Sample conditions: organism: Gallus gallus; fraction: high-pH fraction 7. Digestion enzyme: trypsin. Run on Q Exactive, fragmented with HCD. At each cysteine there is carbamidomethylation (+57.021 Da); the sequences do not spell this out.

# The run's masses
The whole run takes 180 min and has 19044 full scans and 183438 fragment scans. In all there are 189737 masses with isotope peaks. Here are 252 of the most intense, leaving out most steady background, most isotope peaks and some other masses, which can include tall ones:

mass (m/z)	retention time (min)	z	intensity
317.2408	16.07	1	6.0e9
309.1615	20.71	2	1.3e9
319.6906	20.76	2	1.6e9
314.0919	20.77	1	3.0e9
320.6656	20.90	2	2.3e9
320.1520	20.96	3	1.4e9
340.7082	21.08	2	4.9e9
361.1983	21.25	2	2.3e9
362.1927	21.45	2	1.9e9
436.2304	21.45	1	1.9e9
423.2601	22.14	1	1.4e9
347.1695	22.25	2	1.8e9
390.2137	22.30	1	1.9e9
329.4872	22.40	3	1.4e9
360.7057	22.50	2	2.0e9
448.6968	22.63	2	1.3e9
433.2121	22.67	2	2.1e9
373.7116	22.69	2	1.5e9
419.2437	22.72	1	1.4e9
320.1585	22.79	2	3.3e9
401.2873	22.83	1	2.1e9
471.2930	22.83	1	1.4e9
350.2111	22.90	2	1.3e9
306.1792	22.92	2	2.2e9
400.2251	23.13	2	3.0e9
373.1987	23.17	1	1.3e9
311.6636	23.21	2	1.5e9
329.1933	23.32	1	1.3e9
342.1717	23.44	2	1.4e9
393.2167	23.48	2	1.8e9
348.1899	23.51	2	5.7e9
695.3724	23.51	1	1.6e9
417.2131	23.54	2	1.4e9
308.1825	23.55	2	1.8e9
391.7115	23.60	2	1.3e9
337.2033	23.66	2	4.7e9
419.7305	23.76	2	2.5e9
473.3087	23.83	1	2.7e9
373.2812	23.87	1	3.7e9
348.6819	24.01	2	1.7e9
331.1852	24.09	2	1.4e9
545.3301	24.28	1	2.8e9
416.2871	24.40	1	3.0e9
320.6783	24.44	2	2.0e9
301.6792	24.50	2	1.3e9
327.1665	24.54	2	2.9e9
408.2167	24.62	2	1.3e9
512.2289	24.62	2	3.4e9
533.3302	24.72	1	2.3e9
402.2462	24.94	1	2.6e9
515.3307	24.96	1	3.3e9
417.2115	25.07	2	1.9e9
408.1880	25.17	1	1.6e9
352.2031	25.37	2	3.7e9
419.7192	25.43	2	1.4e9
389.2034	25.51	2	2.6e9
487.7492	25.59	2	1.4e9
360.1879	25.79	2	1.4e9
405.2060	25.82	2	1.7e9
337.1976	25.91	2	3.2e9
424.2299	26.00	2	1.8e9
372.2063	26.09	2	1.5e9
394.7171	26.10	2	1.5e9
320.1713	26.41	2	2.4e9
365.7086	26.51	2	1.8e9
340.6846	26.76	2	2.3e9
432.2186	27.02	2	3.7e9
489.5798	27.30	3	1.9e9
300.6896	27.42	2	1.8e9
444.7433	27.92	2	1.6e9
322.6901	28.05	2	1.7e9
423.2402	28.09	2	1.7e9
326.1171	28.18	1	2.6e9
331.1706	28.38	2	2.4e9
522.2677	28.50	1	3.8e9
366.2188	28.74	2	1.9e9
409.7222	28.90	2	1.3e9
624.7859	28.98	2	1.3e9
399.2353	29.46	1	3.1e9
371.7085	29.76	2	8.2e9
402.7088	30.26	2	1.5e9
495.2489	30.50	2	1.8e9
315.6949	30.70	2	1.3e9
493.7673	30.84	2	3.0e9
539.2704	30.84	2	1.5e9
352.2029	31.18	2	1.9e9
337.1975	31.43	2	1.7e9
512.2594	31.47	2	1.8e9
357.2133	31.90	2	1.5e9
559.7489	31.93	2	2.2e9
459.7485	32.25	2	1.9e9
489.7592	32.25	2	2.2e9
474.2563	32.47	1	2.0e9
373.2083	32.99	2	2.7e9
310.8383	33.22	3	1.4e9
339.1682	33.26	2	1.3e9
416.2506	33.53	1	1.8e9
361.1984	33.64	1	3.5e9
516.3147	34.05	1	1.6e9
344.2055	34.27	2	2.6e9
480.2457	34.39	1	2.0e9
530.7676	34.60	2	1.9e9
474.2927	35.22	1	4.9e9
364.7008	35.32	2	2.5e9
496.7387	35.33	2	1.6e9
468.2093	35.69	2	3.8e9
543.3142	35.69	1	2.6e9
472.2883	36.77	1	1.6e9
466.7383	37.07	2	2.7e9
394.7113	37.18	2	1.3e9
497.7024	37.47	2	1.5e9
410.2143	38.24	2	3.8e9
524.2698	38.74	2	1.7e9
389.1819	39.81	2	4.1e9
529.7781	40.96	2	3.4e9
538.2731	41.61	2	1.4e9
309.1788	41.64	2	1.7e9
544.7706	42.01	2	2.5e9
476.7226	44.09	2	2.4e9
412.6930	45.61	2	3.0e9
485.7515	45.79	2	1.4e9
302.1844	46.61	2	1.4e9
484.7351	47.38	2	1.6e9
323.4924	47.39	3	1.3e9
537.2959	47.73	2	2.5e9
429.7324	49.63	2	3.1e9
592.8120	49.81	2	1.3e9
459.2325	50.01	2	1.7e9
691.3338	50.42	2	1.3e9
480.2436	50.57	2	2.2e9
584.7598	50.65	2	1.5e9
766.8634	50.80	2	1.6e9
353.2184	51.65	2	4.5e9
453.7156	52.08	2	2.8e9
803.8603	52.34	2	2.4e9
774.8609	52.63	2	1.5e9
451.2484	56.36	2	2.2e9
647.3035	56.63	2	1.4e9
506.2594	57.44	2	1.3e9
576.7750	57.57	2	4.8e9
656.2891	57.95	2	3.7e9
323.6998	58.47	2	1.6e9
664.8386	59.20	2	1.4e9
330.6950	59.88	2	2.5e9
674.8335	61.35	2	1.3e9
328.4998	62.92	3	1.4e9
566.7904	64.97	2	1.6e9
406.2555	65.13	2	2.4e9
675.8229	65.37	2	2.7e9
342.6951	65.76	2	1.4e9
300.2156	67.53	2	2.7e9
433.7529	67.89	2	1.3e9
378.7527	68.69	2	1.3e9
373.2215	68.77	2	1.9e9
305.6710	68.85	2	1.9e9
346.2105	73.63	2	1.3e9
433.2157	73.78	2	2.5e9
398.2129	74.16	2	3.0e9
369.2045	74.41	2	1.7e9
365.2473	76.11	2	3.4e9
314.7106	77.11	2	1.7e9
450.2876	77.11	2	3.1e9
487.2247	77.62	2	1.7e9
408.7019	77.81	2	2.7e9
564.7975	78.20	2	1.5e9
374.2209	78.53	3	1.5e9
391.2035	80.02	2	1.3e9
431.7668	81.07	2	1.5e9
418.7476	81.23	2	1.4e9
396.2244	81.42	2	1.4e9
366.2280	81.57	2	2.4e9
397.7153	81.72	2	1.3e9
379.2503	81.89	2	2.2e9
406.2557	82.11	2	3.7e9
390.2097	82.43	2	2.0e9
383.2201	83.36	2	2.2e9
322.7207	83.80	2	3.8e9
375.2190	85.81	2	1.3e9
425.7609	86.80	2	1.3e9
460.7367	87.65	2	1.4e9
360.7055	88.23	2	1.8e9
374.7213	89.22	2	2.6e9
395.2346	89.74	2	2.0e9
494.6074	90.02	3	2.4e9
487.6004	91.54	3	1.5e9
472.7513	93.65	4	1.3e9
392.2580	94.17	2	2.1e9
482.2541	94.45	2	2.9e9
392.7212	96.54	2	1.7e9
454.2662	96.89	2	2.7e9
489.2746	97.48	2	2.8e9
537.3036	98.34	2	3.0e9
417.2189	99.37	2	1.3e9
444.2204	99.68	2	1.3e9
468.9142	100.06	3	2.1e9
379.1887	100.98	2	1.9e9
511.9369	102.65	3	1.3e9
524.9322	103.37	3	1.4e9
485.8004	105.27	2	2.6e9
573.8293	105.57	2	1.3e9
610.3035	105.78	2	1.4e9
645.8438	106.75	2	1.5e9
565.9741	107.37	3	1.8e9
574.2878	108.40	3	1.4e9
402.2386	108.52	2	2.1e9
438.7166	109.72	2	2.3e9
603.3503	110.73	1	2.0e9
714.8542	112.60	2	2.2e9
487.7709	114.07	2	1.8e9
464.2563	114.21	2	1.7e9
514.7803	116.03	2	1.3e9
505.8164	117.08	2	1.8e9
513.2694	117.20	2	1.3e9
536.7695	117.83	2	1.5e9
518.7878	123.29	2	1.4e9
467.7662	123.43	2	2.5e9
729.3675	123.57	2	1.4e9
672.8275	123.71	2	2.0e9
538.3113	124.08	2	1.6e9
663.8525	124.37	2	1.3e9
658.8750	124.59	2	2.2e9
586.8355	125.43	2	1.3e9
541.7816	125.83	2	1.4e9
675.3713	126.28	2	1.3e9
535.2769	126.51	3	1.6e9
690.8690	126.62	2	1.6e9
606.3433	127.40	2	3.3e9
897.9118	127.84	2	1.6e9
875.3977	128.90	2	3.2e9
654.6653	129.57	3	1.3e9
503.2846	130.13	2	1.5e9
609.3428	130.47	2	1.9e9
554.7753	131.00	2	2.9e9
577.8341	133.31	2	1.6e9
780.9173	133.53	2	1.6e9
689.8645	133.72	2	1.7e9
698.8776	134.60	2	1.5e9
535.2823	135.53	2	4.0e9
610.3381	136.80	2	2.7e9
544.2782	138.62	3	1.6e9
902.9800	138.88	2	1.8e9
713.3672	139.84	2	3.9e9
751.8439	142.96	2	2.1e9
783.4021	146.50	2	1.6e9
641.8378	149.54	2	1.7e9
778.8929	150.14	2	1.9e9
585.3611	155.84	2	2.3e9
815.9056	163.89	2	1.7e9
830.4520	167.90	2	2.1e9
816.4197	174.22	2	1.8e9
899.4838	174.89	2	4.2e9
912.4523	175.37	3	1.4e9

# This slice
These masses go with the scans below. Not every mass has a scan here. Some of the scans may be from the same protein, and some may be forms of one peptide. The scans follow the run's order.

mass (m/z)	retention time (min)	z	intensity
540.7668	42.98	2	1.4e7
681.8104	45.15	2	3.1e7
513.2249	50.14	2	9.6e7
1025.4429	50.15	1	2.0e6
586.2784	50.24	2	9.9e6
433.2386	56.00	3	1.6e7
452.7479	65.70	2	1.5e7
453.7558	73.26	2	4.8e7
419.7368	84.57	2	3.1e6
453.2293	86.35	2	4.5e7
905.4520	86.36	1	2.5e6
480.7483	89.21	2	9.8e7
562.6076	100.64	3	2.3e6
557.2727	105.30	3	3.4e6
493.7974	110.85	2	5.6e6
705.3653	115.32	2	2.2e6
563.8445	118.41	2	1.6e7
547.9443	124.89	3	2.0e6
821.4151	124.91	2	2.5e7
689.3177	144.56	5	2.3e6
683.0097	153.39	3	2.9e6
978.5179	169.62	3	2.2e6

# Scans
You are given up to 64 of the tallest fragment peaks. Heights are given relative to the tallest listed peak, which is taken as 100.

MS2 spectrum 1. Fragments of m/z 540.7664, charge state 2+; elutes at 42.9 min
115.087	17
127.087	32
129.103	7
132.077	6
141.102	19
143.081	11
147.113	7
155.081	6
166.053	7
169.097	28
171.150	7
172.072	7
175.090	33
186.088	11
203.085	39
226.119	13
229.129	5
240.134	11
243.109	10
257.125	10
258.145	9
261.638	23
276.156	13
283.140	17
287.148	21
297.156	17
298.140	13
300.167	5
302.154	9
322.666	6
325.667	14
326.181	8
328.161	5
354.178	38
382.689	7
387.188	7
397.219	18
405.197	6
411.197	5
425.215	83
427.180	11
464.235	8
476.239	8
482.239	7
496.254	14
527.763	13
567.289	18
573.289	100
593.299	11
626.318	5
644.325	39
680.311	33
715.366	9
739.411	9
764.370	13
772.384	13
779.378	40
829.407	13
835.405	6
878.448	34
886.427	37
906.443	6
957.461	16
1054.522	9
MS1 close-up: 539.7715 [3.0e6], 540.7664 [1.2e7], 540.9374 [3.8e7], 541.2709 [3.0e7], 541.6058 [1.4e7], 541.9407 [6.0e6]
Explained peaks: y1 at 147.113; y2 at 276.156; y4 at 464.235; y6 at 680.311; y7 at 779.378; y8 at 878.448; b2 at 203.085; b3 at 302.154; y1-H2O at 129.103; y2-H2O at 258.145; a2 at 175.090
First choice: AMVVSESTEK [99%]
Protein: Regulatory factor X5 (RFX5, A0A8V1AGJ3)

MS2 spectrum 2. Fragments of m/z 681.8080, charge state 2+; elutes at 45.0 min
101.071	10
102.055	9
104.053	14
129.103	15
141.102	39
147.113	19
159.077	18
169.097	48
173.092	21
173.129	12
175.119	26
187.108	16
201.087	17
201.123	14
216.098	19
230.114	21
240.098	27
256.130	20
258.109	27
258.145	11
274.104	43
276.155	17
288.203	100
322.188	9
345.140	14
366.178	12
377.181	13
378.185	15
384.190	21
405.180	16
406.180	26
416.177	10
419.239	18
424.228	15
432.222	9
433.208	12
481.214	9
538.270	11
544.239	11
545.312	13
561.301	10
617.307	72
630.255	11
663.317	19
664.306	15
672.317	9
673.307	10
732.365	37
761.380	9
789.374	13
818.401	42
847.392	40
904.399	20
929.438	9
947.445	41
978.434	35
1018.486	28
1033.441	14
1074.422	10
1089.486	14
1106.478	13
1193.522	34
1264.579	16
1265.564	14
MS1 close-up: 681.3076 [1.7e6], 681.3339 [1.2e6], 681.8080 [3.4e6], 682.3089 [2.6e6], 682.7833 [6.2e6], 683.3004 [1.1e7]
Explained peaks: y1 at 175.119; y4 at 432.222; y7 at 761.380; y8 at 818.401; y9 at 947.445; y10 at 1018.486; b2 at 159.077; b3 at 274.104; b4 at 345.140; b5 at 416.177; y9-H2O at 929.438; int. DAA at 258.109; immonium E at 102.055
First choice: TGDAAEGTDLGAER [99%]
Protein: Regulatory factor X5 (RFX5, A0A8V1AGJ3)

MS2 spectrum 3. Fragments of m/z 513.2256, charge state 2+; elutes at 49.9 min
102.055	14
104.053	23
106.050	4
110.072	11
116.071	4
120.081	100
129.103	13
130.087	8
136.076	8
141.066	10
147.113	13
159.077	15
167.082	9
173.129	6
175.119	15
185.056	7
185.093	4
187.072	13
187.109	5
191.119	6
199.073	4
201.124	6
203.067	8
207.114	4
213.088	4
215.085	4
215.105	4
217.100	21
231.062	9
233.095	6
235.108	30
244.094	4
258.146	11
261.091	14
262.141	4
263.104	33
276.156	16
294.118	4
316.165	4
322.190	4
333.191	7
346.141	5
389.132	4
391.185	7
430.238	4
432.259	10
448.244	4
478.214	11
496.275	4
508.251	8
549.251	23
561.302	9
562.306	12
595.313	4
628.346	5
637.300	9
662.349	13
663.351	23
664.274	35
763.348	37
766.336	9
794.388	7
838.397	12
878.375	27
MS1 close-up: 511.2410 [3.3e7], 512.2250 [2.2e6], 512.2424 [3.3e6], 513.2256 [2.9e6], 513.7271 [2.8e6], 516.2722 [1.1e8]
Explained peaks: y1 at 147.113; y2 at 276.156; y3 at 391.185; y4 at 478.214; y5 at 549.251; y6 at 664.274; y7 at 763.348; y8 at 878.375; b2 at 263.104; y1-H2O at 129.103; y1-NH3 at 130.087; y2-H2O at 258.146; a2 at 235.108; int. AS-H2O at 141.066; int. AS at 159.077; int. SD-H2O at 185.056; int. DA at 187.072; int. SD at 203.067; int. DASD at 389.132; immonium E at 102.055; immonium F at 120.081
First choice: FDVDASDEK [99%]
Protein: 5'-3' exoribonuclease 2 (XRN2, Q5ZIP4)

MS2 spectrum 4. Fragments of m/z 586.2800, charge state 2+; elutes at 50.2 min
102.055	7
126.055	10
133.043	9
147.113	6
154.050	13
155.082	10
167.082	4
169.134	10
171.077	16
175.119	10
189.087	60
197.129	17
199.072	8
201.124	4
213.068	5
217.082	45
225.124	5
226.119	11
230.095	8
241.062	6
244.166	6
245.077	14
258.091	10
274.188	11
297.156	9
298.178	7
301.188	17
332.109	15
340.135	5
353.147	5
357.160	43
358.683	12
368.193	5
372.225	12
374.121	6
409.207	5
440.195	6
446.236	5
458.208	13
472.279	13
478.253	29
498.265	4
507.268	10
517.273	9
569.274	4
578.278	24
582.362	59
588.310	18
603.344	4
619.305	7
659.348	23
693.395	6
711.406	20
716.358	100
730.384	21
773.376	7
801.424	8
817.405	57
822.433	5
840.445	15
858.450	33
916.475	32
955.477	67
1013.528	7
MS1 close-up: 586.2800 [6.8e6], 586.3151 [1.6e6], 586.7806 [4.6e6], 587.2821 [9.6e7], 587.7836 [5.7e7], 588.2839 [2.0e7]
Explained peaks: y1 at 147.113; y2 at 244.166; y3 at 301.188; y4 at 372.225; y6 at 582.362; y7 at 711.406; y8 at 840.445; y9 at 955.477; b2 at 217.082; b3 at 332.109; y7-H2O at 693.395; y8-H2O at 822.433; b2-H2O at 199.072; a2 at 189.087; int. AGP at 226.119; int. EDE at 374.121; immonium E at 102.055
First choice: SEDEEPLAGPK [99%]
Protein: Microspherule protein 1 (MCRS1, A0A1L1RIR0)

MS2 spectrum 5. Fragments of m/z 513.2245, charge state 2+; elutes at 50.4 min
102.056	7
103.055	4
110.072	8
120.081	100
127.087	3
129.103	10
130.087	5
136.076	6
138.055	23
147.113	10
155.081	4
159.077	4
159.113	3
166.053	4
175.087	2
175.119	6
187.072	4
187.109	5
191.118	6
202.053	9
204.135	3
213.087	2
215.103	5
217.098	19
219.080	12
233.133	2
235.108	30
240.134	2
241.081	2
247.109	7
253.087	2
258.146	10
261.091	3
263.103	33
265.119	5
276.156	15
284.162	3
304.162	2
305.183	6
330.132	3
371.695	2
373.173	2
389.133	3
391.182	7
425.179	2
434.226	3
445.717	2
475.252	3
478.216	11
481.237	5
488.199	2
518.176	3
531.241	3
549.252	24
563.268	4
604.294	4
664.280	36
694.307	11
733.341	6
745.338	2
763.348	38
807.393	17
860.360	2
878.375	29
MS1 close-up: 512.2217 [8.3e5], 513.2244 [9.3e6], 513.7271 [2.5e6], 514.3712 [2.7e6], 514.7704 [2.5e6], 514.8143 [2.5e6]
The same precursor as scan 3. Shared peaks include that scan's y1, y2, y3, y4, y5, y6, y7 and y8.
Explained peaks: y1 at 147.113; y2 at 276.156; y3 at 391.182; y4 at 478.216; y5 at 549.252; y6 at 664.280; y7 at 763.348; y8 at 878.375; b2 at 263.103; y1-H2O at 129.103; y1-NH3 at 130.087; y2-H2O at 258.146; y3-H2O at 373.173; y5-H2O at 531.241; y7-H2O at 745.338; y8-H2O at 860.360; a2 at 235.108; int. AS at 159.077; int. DA at 187.072; int. DV-CO at 187.109; int. DV at 215.103; int. DVD at 330.132; int. DASD at 389.133; immonium E at 102.056; immonium F at 120.081
First choice: FDVDASDEK [99%]
Protein: 5'-3' exoribonuclease 2 (XRN2, Q5ZIP4)

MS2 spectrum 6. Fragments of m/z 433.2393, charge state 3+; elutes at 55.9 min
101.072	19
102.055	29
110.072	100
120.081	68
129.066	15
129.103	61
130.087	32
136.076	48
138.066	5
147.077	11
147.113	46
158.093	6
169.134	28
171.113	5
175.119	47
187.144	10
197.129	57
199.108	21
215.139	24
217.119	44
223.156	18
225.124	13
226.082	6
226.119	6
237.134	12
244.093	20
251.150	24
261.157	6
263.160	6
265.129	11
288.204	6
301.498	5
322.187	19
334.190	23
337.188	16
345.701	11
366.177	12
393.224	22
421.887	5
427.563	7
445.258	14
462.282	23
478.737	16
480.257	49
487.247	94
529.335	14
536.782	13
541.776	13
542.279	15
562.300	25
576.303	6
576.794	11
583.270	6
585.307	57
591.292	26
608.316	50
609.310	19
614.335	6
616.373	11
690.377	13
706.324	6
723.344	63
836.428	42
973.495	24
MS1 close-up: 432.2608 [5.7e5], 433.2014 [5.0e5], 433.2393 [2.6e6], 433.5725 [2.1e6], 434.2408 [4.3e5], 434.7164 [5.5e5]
Explained peaks: y1 at 175.119; y2 at 322.187; y3 at 393.224; y4 at 480.257; y5 at 608.316; y6 at 723.344; y7 at 836.428; y8 at 973.495; y8 2+ at 487.247; y9 2+ at 536.782; y10 2+ at 585.307; b4 at 462.282; b6 2+ at 345.701; b10 2+ at 562.300; y1-NH3 at 158.093; y5-NH3 at 591.292; y8-NH3 2+ at 478.737; y10-H2O 2+ at 576.303; y10-NH3 2+ at 576.794; b4-NH3 at 445.258; b6-NH3 2+ at 337.188; p-NH3 3+ at 427.563; int. PV-CO at 169.134; int. PV at 197.129; int. HL-CO at 223.156; int. VH at 237.134; int. DQ at 244.093; int. HL at 251.150; int. PVH at 334.190; int. HLD at 366.177; immonium Q at 101.072; immonium H at 110.072; immonium F at 120.081
First choice: KPVHLDQSAFR [99%]
Protein: 5'-3' exoribonuclease 2 (XRN2, Q5ZIP4)

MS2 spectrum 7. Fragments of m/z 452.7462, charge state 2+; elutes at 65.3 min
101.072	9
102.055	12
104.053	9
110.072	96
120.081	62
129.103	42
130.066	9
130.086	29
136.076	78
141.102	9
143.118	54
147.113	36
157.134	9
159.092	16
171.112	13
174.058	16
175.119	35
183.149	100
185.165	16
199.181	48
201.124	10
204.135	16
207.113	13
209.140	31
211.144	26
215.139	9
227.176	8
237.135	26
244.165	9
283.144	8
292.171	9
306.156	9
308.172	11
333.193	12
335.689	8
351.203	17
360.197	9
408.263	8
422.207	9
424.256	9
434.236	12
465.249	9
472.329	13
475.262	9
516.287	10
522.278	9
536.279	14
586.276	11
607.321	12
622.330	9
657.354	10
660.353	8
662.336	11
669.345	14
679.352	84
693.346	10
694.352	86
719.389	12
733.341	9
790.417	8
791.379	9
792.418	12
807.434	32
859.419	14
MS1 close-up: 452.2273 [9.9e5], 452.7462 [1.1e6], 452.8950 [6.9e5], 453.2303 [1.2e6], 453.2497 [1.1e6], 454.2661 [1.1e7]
Explained peaks: y1 at 147.113; y2 at 204.135; y3 at 351.203; y4 at 465.249; y5 at 536.279; y6 at 607.321; y7 at 694.352; y8 at 807.434; b2 at 211.144; y1-H2O at 129.103; y1-NH3 at 130.086; y3-H2O at 333.193; y8-NH3 at 790.417; a2 at 183.149; immonium F at 120.081
First choice: PLSAANFGK [99%]
Protein: Regulatory factor X5 (RFX5, A0A8V1AGJ3)

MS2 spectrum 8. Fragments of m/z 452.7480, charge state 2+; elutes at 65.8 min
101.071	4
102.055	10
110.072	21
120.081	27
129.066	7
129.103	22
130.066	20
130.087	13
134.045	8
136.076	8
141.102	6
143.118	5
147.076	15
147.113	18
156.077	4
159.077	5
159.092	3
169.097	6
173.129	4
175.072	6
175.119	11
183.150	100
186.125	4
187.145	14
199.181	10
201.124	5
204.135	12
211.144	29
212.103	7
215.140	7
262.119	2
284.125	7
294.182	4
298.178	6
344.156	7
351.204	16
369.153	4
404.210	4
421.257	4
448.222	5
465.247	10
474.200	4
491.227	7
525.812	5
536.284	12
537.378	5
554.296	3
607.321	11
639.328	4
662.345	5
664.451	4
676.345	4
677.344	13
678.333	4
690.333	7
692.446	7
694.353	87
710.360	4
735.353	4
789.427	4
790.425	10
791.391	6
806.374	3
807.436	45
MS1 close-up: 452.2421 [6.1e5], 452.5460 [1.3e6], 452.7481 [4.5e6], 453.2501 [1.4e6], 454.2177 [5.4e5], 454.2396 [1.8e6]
Same precursor as scan 7. Recurring here: that scan's y1, y2, y3, y4, y5, y6, y7 and y8.
Explained peaks: y1 at 147.113; y2 at 204.135; y3 at 351.204; y4 at 465.247; y5 at 536.284; y6 at 607.321; y7 at 694.353; y8 at 807.436; b2 at 211.144; b3 at 298.178; b6 at 554.296; y1-H2O at 129.103; y1-NH3 at 130.087; y2-H2O at 186.125; y4-NH3 at 448.222; y7-H2O at 676.345; y8-H2O at 789.427; a2 at 183.150; int. SA at 159.077; int. LS-CO at 173.129; int. LS at 201.124; int. NF at 262.119; int. SAAN at 344.156; immonium F at 120.081
First choice: PLSAANFGK [99%]
Protein: Regulatory factor X5 (RFX5, A0A8V1AGJ3)

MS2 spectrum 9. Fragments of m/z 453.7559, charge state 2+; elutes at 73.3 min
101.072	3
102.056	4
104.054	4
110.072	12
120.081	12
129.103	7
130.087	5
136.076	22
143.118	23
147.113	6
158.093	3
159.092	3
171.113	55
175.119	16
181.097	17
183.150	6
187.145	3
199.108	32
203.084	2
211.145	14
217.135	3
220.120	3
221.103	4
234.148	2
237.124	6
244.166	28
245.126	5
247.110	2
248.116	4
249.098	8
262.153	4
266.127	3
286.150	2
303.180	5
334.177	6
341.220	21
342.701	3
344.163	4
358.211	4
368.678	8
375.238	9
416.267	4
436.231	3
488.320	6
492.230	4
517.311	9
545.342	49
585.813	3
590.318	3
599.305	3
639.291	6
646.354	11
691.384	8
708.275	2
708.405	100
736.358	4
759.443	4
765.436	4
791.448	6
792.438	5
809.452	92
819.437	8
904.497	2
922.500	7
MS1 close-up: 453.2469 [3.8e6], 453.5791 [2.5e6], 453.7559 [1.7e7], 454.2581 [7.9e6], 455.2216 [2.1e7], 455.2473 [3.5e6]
Explained peaks: y1 at 175.119; y2 at 262.153; y3 at 375.238; y4 at 488.320; y5 at 545.342; y6 at 708.405; y7 at 809.452; b2 at 199.108; y1-NH3 at 158.093; y2-NH3 at 245.126; y3-NH3 at 358.211; y6-NH3 at 691.384; y7-H2O at 791.448; b2-H2O at 181.097; b3-H2O at 344.163; a2 at 171.113; a3 at 334.177; immonium Y at 136.076
First choice: PTYGLISR [99%]
Protein: Glutamyl-tRNA(Gln) amidotransferase subunit A, mitochondrial (QRSL1, A0A8V0YK32)

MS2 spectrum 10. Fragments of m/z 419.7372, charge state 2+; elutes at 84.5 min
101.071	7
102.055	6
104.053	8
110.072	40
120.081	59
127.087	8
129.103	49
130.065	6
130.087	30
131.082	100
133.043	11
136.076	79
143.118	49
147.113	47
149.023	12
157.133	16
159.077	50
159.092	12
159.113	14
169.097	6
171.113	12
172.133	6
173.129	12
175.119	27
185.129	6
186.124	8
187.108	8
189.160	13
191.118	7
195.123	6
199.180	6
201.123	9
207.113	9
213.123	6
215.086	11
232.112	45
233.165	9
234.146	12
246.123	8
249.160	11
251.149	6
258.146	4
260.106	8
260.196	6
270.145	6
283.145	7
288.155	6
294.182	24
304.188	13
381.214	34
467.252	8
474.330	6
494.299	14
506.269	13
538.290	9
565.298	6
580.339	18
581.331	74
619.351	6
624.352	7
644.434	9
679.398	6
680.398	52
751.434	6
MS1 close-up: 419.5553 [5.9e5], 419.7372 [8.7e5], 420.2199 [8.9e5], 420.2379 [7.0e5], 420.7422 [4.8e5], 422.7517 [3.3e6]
Explained peaks: y1 at 147.113; y2 at 294.182; y3 at 381.214; y4 at 494.299; y5 at 581.331; y6 at 680.398; y7 at 751.434; b2 at 159.077; b3 at 258.146; y1-H2O at 129.103; y1-NH3 at 130.087; a2 at 131.082; int. AV-CO at 143.118; int. VS-CO at 159.113; int. VS-H2O at 169.097; int. AV at 171.113; int. SI-CO at 173.129; int. VS at 187.108; int. SI at 201.123; int. SIS-H2O at 270.145; int. SIS at 288.155; immonium F at 120.081
First choice: SAVSISFK [99%]
Protein: 5'-3' exoribonuclease 2 (XRN2, Q5ZIP4)

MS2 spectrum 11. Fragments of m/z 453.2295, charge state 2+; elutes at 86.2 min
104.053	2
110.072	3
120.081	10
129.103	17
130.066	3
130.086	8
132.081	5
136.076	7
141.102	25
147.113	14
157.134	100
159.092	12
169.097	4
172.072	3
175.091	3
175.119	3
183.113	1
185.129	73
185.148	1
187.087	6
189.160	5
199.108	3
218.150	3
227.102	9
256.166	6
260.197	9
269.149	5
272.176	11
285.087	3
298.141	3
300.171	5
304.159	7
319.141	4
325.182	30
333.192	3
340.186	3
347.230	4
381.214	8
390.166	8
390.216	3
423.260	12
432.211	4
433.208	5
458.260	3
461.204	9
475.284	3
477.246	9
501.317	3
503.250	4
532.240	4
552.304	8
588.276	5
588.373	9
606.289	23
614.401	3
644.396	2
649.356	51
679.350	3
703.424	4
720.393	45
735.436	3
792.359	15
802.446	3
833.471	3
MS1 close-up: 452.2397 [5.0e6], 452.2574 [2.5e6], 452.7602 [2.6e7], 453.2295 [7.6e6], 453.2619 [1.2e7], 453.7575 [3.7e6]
Explained peaks: y1 at 147.113; y2 at 333.192; y3 at 390.216; y4 at 477.246; y5 at 606.289; b2 at 300.171; y1-H2O at 129.103; y1-NH3 at 130.086; y5-H2O at 588.276; a2 at 272.176; immonium W at 159.092
First choice: LWESGWK [95%]
Protein: 5'-3' exoribonuclease 2 (XRN2, Q5ZIP4)

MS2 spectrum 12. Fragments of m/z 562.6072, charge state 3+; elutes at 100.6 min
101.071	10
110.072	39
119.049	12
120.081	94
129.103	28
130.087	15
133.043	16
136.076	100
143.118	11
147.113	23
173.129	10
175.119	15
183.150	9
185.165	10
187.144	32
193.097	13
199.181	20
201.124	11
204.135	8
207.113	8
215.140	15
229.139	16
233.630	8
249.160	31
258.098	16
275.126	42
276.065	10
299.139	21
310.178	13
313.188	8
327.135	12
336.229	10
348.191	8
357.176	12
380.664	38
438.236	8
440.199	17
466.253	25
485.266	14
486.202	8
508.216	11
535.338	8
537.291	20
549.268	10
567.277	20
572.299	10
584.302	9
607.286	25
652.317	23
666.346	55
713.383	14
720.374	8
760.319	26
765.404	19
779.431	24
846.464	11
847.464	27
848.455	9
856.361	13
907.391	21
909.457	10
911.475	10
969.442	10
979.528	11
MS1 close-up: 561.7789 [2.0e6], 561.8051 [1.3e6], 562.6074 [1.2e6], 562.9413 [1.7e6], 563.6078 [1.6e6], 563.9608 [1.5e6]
Explained peaks: y1 at 147.113; y2 at 310.178; y3 at 438.236; y4 at 567.277; y5 at 666.346; y6 at 779.431; b2 at 275.126; b4 at 485.266; b6 at 760.319; b6 2+ at 380.664; b7 at 907.391; y1-H2O at 129.103; y1-NH3 at 130.087; y4-H2O at 549.268; int. CD at 276.065; int. VEQ at 357.176; int. PLCD at 486.202; immonium Q at 101.071; immonium H at 110.072; immonium F at 120.081; immonium C(cam) at 133.043; immonium Y at 136.076
First choice: HHPLCDFIVEQYK [99%]
Protein: 5'-3' exoribonuclease 2 (XRN2, Q5ZIP4)

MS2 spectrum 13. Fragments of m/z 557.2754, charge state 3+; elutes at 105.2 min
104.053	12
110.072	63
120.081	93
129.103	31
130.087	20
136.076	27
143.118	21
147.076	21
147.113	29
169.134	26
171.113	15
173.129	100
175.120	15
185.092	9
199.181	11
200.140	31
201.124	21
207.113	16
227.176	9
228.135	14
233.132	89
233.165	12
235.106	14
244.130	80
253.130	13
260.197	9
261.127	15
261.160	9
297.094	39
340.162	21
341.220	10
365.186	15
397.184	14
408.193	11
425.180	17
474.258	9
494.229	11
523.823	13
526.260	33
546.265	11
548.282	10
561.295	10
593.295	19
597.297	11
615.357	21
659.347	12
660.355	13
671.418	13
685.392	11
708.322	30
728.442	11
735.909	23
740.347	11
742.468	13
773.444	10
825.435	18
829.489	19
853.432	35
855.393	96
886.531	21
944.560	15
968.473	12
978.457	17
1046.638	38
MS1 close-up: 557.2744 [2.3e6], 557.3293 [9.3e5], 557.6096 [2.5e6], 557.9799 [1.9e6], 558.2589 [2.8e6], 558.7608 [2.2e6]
Explained peaks: y1 at 147.076; y2 at 244.130; b6 at 740.347; b7 at 853.432; a7 at 825.435; immonium H at 110.072; immonium F at 120.081
First choice: RDHPSFIPGGQFSPQ [55%]
Protein: 5'-3' exoribonuclease 2 (XRN2, Q5ZIP4), if the peptide is right

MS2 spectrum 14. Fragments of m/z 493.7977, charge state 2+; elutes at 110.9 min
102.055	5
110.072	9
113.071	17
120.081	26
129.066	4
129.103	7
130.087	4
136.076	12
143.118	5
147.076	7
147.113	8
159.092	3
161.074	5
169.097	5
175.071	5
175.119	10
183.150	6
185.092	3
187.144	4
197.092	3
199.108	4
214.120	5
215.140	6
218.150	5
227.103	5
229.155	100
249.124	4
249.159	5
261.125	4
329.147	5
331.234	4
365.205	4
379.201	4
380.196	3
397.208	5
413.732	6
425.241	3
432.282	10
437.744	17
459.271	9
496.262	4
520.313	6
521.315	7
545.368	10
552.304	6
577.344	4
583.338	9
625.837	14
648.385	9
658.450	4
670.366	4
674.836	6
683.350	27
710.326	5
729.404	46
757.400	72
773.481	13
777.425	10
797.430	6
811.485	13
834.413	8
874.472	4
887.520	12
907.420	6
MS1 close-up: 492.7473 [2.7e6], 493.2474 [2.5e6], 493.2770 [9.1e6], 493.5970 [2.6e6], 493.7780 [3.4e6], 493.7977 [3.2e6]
Explained peaks: y1 at 147.113; y2 at 218.150; y3 at 331.234; y4 at 432.282; y5 at 545.368; y6 at 658.450; y7 at 773.481; y8 at 887.520; b2 at 214.120; b3 at 329.147; y1-H2O at 129.103; y1-NH3 at 130.087; b2-NH3 at 197.092
First choice: VNDLLTLAK [90%]
Protein: Cytospin-A (SPECC1L, Q2KN97)

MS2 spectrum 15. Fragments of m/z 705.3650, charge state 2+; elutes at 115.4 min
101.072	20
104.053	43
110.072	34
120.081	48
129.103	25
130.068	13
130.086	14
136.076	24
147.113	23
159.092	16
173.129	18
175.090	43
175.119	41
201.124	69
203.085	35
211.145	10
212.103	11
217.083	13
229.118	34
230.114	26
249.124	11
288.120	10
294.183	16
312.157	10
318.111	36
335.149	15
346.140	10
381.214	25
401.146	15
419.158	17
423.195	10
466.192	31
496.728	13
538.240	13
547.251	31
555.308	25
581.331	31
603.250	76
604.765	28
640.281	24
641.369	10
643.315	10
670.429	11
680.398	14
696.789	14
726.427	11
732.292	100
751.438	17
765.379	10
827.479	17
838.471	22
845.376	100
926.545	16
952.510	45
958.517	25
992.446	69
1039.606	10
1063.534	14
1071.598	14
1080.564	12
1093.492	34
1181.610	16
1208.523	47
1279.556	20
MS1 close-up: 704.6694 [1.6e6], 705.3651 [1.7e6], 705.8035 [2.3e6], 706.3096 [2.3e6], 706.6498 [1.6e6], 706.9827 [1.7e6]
Relative to scan 10, the neutral mass is about 571.26 Da heavier. The peaks in common include scan 10's y1, y2, y3, y5, y6 and y7.
Explained peaks: y1 at 147.113; y2 at 294.183; y3 at 381.214; y5 at 581.331; y6 at 680.398; y7 at 751.438; y8 at 838.471; y9 at 952.510; y10 at 1080.564; y11 at 1181.610; b2 at 229.118; y1-H2O at 129.103; y1-NH3 at 130.086; y10-NH3 at 1063.534; b3-H2O at 312.157; a2 at 201.124; immonium Q at 101.072; immonium F at 120.081
First choice: DLTQNSAVSISFK [99%]
Protein: 5'-3' exoribonuclease 2 (XRN2, Q5ZIP4)

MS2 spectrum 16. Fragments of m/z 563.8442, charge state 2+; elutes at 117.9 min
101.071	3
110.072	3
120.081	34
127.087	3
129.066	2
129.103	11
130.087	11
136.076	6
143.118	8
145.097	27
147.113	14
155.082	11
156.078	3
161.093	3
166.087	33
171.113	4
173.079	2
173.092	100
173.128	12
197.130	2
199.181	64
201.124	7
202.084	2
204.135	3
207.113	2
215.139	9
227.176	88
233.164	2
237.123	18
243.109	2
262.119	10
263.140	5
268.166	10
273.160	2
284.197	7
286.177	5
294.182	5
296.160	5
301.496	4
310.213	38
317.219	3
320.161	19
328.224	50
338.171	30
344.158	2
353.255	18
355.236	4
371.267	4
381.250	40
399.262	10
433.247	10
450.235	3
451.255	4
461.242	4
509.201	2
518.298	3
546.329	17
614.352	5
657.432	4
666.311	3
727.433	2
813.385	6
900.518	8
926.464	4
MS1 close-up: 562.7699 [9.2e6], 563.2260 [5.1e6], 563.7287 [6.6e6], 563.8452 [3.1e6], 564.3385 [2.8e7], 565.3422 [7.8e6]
Explained peaks: y1 at 147.113; y2 at 204.135; y3 at 317.219; y7 at 657.432; y9 at 900.518; b2 at 227.176; y1-H2O at 129.103; y1-NH3 at 130.087; a2 at 199.181; int. AVL at 284.197; immonium Q at 101.071
First choice: LLDQGAVLLGK [95%]
Protein: Glutamyl-tRNA(Gln) amidotransferase subunit A, mitochondrial (QRSL1, A0A8V0YK32)

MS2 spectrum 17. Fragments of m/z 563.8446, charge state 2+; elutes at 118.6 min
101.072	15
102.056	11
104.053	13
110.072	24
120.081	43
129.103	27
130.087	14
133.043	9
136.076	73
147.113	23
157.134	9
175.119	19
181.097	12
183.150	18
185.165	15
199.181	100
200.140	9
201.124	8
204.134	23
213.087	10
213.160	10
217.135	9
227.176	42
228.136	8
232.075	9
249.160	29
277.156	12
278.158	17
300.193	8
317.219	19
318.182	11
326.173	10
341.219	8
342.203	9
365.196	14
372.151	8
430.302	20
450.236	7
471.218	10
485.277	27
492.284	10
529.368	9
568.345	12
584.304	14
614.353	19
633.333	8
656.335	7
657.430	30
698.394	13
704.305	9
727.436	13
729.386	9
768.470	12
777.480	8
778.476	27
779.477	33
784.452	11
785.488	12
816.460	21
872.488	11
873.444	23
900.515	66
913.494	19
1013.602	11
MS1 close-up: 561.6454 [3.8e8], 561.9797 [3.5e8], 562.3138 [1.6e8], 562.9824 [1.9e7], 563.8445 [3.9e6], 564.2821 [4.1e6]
The same precursor as scan 16. The peaks in common include scan 16's b2, y1, y2, y3, y7 and y9.
Explained peaks: y1 at 147.113; y2 at 204.134; y3 at 317.219; y4 at 430.302; y5 at 529.368; y7 at 657.430; y8 at 785.488; y9 at 900.515; y10 at 1013.602; b2 at 227.176; b3 at 342.203; y1-H2O at 129.103; y1-NH3 at 130.087; y3-NH3 at 300.193; y8-NH3 at 768.470; a2 at 199.181; int. GAV at 228.136; int. GAVL at 341.219; int. DQGA at 372.151; immonium Q at 101.072
First choice: LLDQGAVLLGK [99%]
Protein: Glutamyl-tRNA(Gln) amidotransferase subunit A, mitochondrial (QRSL1, A0A8V0YK32)

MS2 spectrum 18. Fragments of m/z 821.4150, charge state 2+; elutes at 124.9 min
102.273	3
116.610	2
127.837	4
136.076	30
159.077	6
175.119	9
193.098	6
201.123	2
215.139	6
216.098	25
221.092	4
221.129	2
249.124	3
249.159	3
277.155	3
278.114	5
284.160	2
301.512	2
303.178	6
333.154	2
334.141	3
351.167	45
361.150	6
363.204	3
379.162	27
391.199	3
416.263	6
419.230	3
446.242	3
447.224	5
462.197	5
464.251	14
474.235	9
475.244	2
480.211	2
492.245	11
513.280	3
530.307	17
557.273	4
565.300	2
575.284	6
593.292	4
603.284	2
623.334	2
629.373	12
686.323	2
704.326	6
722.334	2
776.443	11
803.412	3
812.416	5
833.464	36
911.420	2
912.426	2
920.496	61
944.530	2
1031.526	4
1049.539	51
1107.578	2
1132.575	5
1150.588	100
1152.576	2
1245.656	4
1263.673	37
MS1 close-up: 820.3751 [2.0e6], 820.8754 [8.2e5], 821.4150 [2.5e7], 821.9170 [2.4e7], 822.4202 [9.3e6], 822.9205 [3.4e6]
Explained peaks: y1 at 175.119; y2 at 303.178; y3 at 416.263; y4 at 530.307; y5 at 629.373; y6 at 776.443; y7 at 833.464; y8 at 920.496; y9 at 1049.539; y10 at 1150.588; y11 at 1263.673; b2 at 159.077; b3 at 216.098; b4 at 379.162; b5 at 492.245; b6 at 593.292; b7 at 722.334; y4-NH3 at 513.280; y9-H2O at 1031.526; y10-H2O at 1132.575; y11-H2O at 1245.656; y11-H2O 2+ at 623.334; b4-H2O at 361.150; b5-H2O at 474.235; b6-H2O at 575.284; b7-H2O at 704.326; a4 at 351.167; a5 at 464.251; a6 at 565.300; p-H2O 2+ at 812.416; int. GY-CO at 193.098; int. LT at 215.139; int. GY at 221.092; int. YL-CO at 249.159; int. YL at 277.155; int. GGY at 278.114; int. GGYL at 391.199; immonium Y at 136.076
First choice: TGGYLTESGFVNLQR [99%]
Protein: 5'-3' exoribonuclease 2 (XRN2, Q5ZIP4)

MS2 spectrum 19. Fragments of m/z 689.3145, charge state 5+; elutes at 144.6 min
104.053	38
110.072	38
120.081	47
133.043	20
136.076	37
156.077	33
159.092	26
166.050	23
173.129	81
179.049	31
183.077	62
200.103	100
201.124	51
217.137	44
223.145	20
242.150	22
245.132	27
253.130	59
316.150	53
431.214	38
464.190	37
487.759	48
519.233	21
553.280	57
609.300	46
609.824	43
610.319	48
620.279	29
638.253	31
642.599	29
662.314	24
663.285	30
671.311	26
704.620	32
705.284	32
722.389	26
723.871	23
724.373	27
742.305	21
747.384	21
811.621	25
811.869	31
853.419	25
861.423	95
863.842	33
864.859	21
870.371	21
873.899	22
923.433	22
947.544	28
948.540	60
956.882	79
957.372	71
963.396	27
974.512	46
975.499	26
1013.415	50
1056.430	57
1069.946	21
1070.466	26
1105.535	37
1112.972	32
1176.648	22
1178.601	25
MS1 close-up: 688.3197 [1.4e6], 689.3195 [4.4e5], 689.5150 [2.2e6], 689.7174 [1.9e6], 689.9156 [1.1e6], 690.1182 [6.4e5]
Explained peaks: y1 at 156.077; y2 at 253.130; y4 at 519.233; y5 at 620.279; y8 at 861.423; y8 2+ at 431.214; y9 at 974.512; y9 2+ at 487.759; y10 at 1105.535; y10 2+ at 553.280; y11 2+ at 609.824; y13 2+ at 723.871; b2 at 200.103; b6 at 663.285; b12 2+ at 705.284; b15 2+ at 870.371; b17 2+ at 963.396; b17 3+ at 642.599; b19 2+ at 1056.430; b19 3+ at 704.620; b20 2+ at 1112.972; b20 3+ at 742.305; b2-NH3 at 183.077; int. IM-CO at 217.137; int. GLA at 242.150; int. IM at 245.132; int. PNHD at 464.190; immonium M at 104.053; immonium H at 110.072; immonium C(cam) at 133.043; y13 2+ isotope at 724.373
First choice: AQPNHDPNTHHCLCGADADLIMLGLATHEPH [99%]
Protein: 5'-3' exoribonuclease 2 (XRN2, Q5ZIP4)

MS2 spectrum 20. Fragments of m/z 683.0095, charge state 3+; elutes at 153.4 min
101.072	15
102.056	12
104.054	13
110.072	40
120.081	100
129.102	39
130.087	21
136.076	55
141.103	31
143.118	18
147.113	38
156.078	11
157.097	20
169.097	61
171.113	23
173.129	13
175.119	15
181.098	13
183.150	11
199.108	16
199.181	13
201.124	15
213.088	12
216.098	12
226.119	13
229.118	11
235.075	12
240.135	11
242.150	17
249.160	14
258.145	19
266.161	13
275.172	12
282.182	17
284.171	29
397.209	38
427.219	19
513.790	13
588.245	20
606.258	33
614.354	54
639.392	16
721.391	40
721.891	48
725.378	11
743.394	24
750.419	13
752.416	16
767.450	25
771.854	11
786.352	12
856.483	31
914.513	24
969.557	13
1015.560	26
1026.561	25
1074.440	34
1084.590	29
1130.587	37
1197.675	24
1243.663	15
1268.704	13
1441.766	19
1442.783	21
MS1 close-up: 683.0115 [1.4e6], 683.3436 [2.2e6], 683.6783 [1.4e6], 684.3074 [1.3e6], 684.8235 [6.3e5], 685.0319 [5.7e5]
Explained peaks: y1 at 147.113; y2 at 284.171; y6 at 767.450; y7 at 914.513; y8 at 1015.560; y9 at 1130.587; y10 at 1243.663; y12 at 1441.766; y12 2+ at 721.391; b2 at 157.097; b6 at 606.258; y1-NH3 at 130.087; y2-H2O at 266.161; y6-NH3 at 750.419; b3-H2O at 226.119; b6-H2O at 588.245; b8-H2O at 786.352; a2 at 129.102; int. PTLD at 427.219; immonium Q at 101.072; immonium E at 102.056; immonium M at 104.054; immonium H at 110.072; immonium F at 120.081; y12 2+ isotope at 721.891
First choice: VGSM(ox)SQPTLDTFQELLHK [99%]
Protein: Microspherule protein 1 (MCRS1, A0A1L1RIR0)

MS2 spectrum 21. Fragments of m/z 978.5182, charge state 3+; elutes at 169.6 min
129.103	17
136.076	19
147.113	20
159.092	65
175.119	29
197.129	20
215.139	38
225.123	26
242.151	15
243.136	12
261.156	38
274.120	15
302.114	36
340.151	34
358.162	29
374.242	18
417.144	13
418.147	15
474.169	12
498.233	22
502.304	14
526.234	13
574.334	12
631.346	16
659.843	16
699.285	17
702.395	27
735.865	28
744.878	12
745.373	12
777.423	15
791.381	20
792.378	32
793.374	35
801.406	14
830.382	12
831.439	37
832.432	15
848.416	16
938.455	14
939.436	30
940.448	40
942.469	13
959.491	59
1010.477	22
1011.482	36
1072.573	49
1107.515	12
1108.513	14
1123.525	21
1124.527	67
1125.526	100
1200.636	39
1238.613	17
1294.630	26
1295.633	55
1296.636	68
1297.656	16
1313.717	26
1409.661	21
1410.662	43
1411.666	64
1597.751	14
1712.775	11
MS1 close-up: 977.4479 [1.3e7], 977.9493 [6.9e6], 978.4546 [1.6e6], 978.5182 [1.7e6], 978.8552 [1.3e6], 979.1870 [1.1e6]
Explained peaks: y1 at 175.119; y5 at 574.334; y6 at 702.395; y7 at 831.439; y8 at 959.491; y9 at 1072.573; y10 at 1200.636; y11 at 1313.717; b7 at 777.423; b12 2+ at 659.843; y8-NH3 at 942.469; b6-H2O at 631.346; b14-H2O 2+ at 744.878; b14-NH3 2+ at 745.373; b15-H2O 2+ at 801.406
First choice: EAIVVHQPTDVESTLLQLQEQNTAIR isolated at M+1 [85%]
Protein: Cytospin-A (SPECC1L, Q2KN97)

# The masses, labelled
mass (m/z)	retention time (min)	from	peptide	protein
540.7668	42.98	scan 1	AMVVSESTEK	RFX5
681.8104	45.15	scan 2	TGDAAEGTDLGAER	RFX5
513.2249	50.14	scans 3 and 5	FDVDASDEK	XRN2
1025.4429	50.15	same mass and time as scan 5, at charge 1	FDVDASDEK	XRN2
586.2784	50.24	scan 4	SEDEEPLAGPK	MCRS1
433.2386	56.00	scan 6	KPVHLDQSAFR	XRN2
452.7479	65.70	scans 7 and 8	PLSAANFGK	RFX5
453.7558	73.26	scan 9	PTYGLISR	QRSL1
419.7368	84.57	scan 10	SAVSISFK	XRN2
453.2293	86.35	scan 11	LWESGWK	XRN2
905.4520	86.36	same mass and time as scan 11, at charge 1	LWESGWK	XRN2
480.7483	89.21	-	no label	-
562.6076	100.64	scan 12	HHPLCDFIVEQYK	XRN2
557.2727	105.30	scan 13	RDHPSFIPGGQFSPQ (uncertain)	XRN2, if the peptide is right
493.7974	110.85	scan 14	VNDLLTLAK	SPECC1L
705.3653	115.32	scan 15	DLTQNSAVSISFK	XRN2
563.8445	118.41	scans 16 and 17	LLDQGAVLLGK	QRSL1
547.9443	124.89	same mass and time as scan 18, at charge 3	TGGYLTESGFVNLQR	XRN2
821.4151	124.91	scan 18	TGGYLTESGFVNLQR	XRN2
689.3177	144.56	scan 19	AQPNHDPNTHHCLCGADADLIMLGLATHEPH	XRN2
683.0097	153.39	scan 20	VGSM(ox)SQPTLDTFQELLHK	MCRS1
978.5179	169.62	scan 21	EAIVVHQPTDVESTLLQLQEQNTAIR isolated at M+1	SPECC1L

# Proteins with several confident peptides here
- Scans 1, 2, 7 and 8: 3 peptides of Regulatory factor X5 (RFX5, A0A8V1AGJ3). These scans cover residues 131-139, 251-260 and 440-453 of its 555 residues.
- Scans 3, 5, 6, 10, 11, 12, 15, 18 and 19: 8 peptides of 5'-3' exoribonuclease 2 (XRN2, Q5ZIP4). These scans cover residues 217-247, 374-388, 510-516, 524-532, 688-700, 743-755 and 806-816 of its 949 residues. Scan 13 may belong here too.
- Scans 4 and 20: 2 peptides of Microspherule protein 1 (MCRS1, A0A1L1RIR0). These scans cover residues 75-85 and 271-288 of its 513 residues.
- Scans 9, 16 and 17: 2 peptides of Glutamyl-tRNA(Gln) amidotransferase subunit A, mitochondrial (QRSL1, A0A8V0YK32). These scans cover residues 108-118 and 210-217 of its 566 residues.
- Scans 14 and 21: 2 peptides of Cytospin-A (SPECC1L, Q2KN97). These scans cover residues 185-193 and 230-255 of its 1118 residues.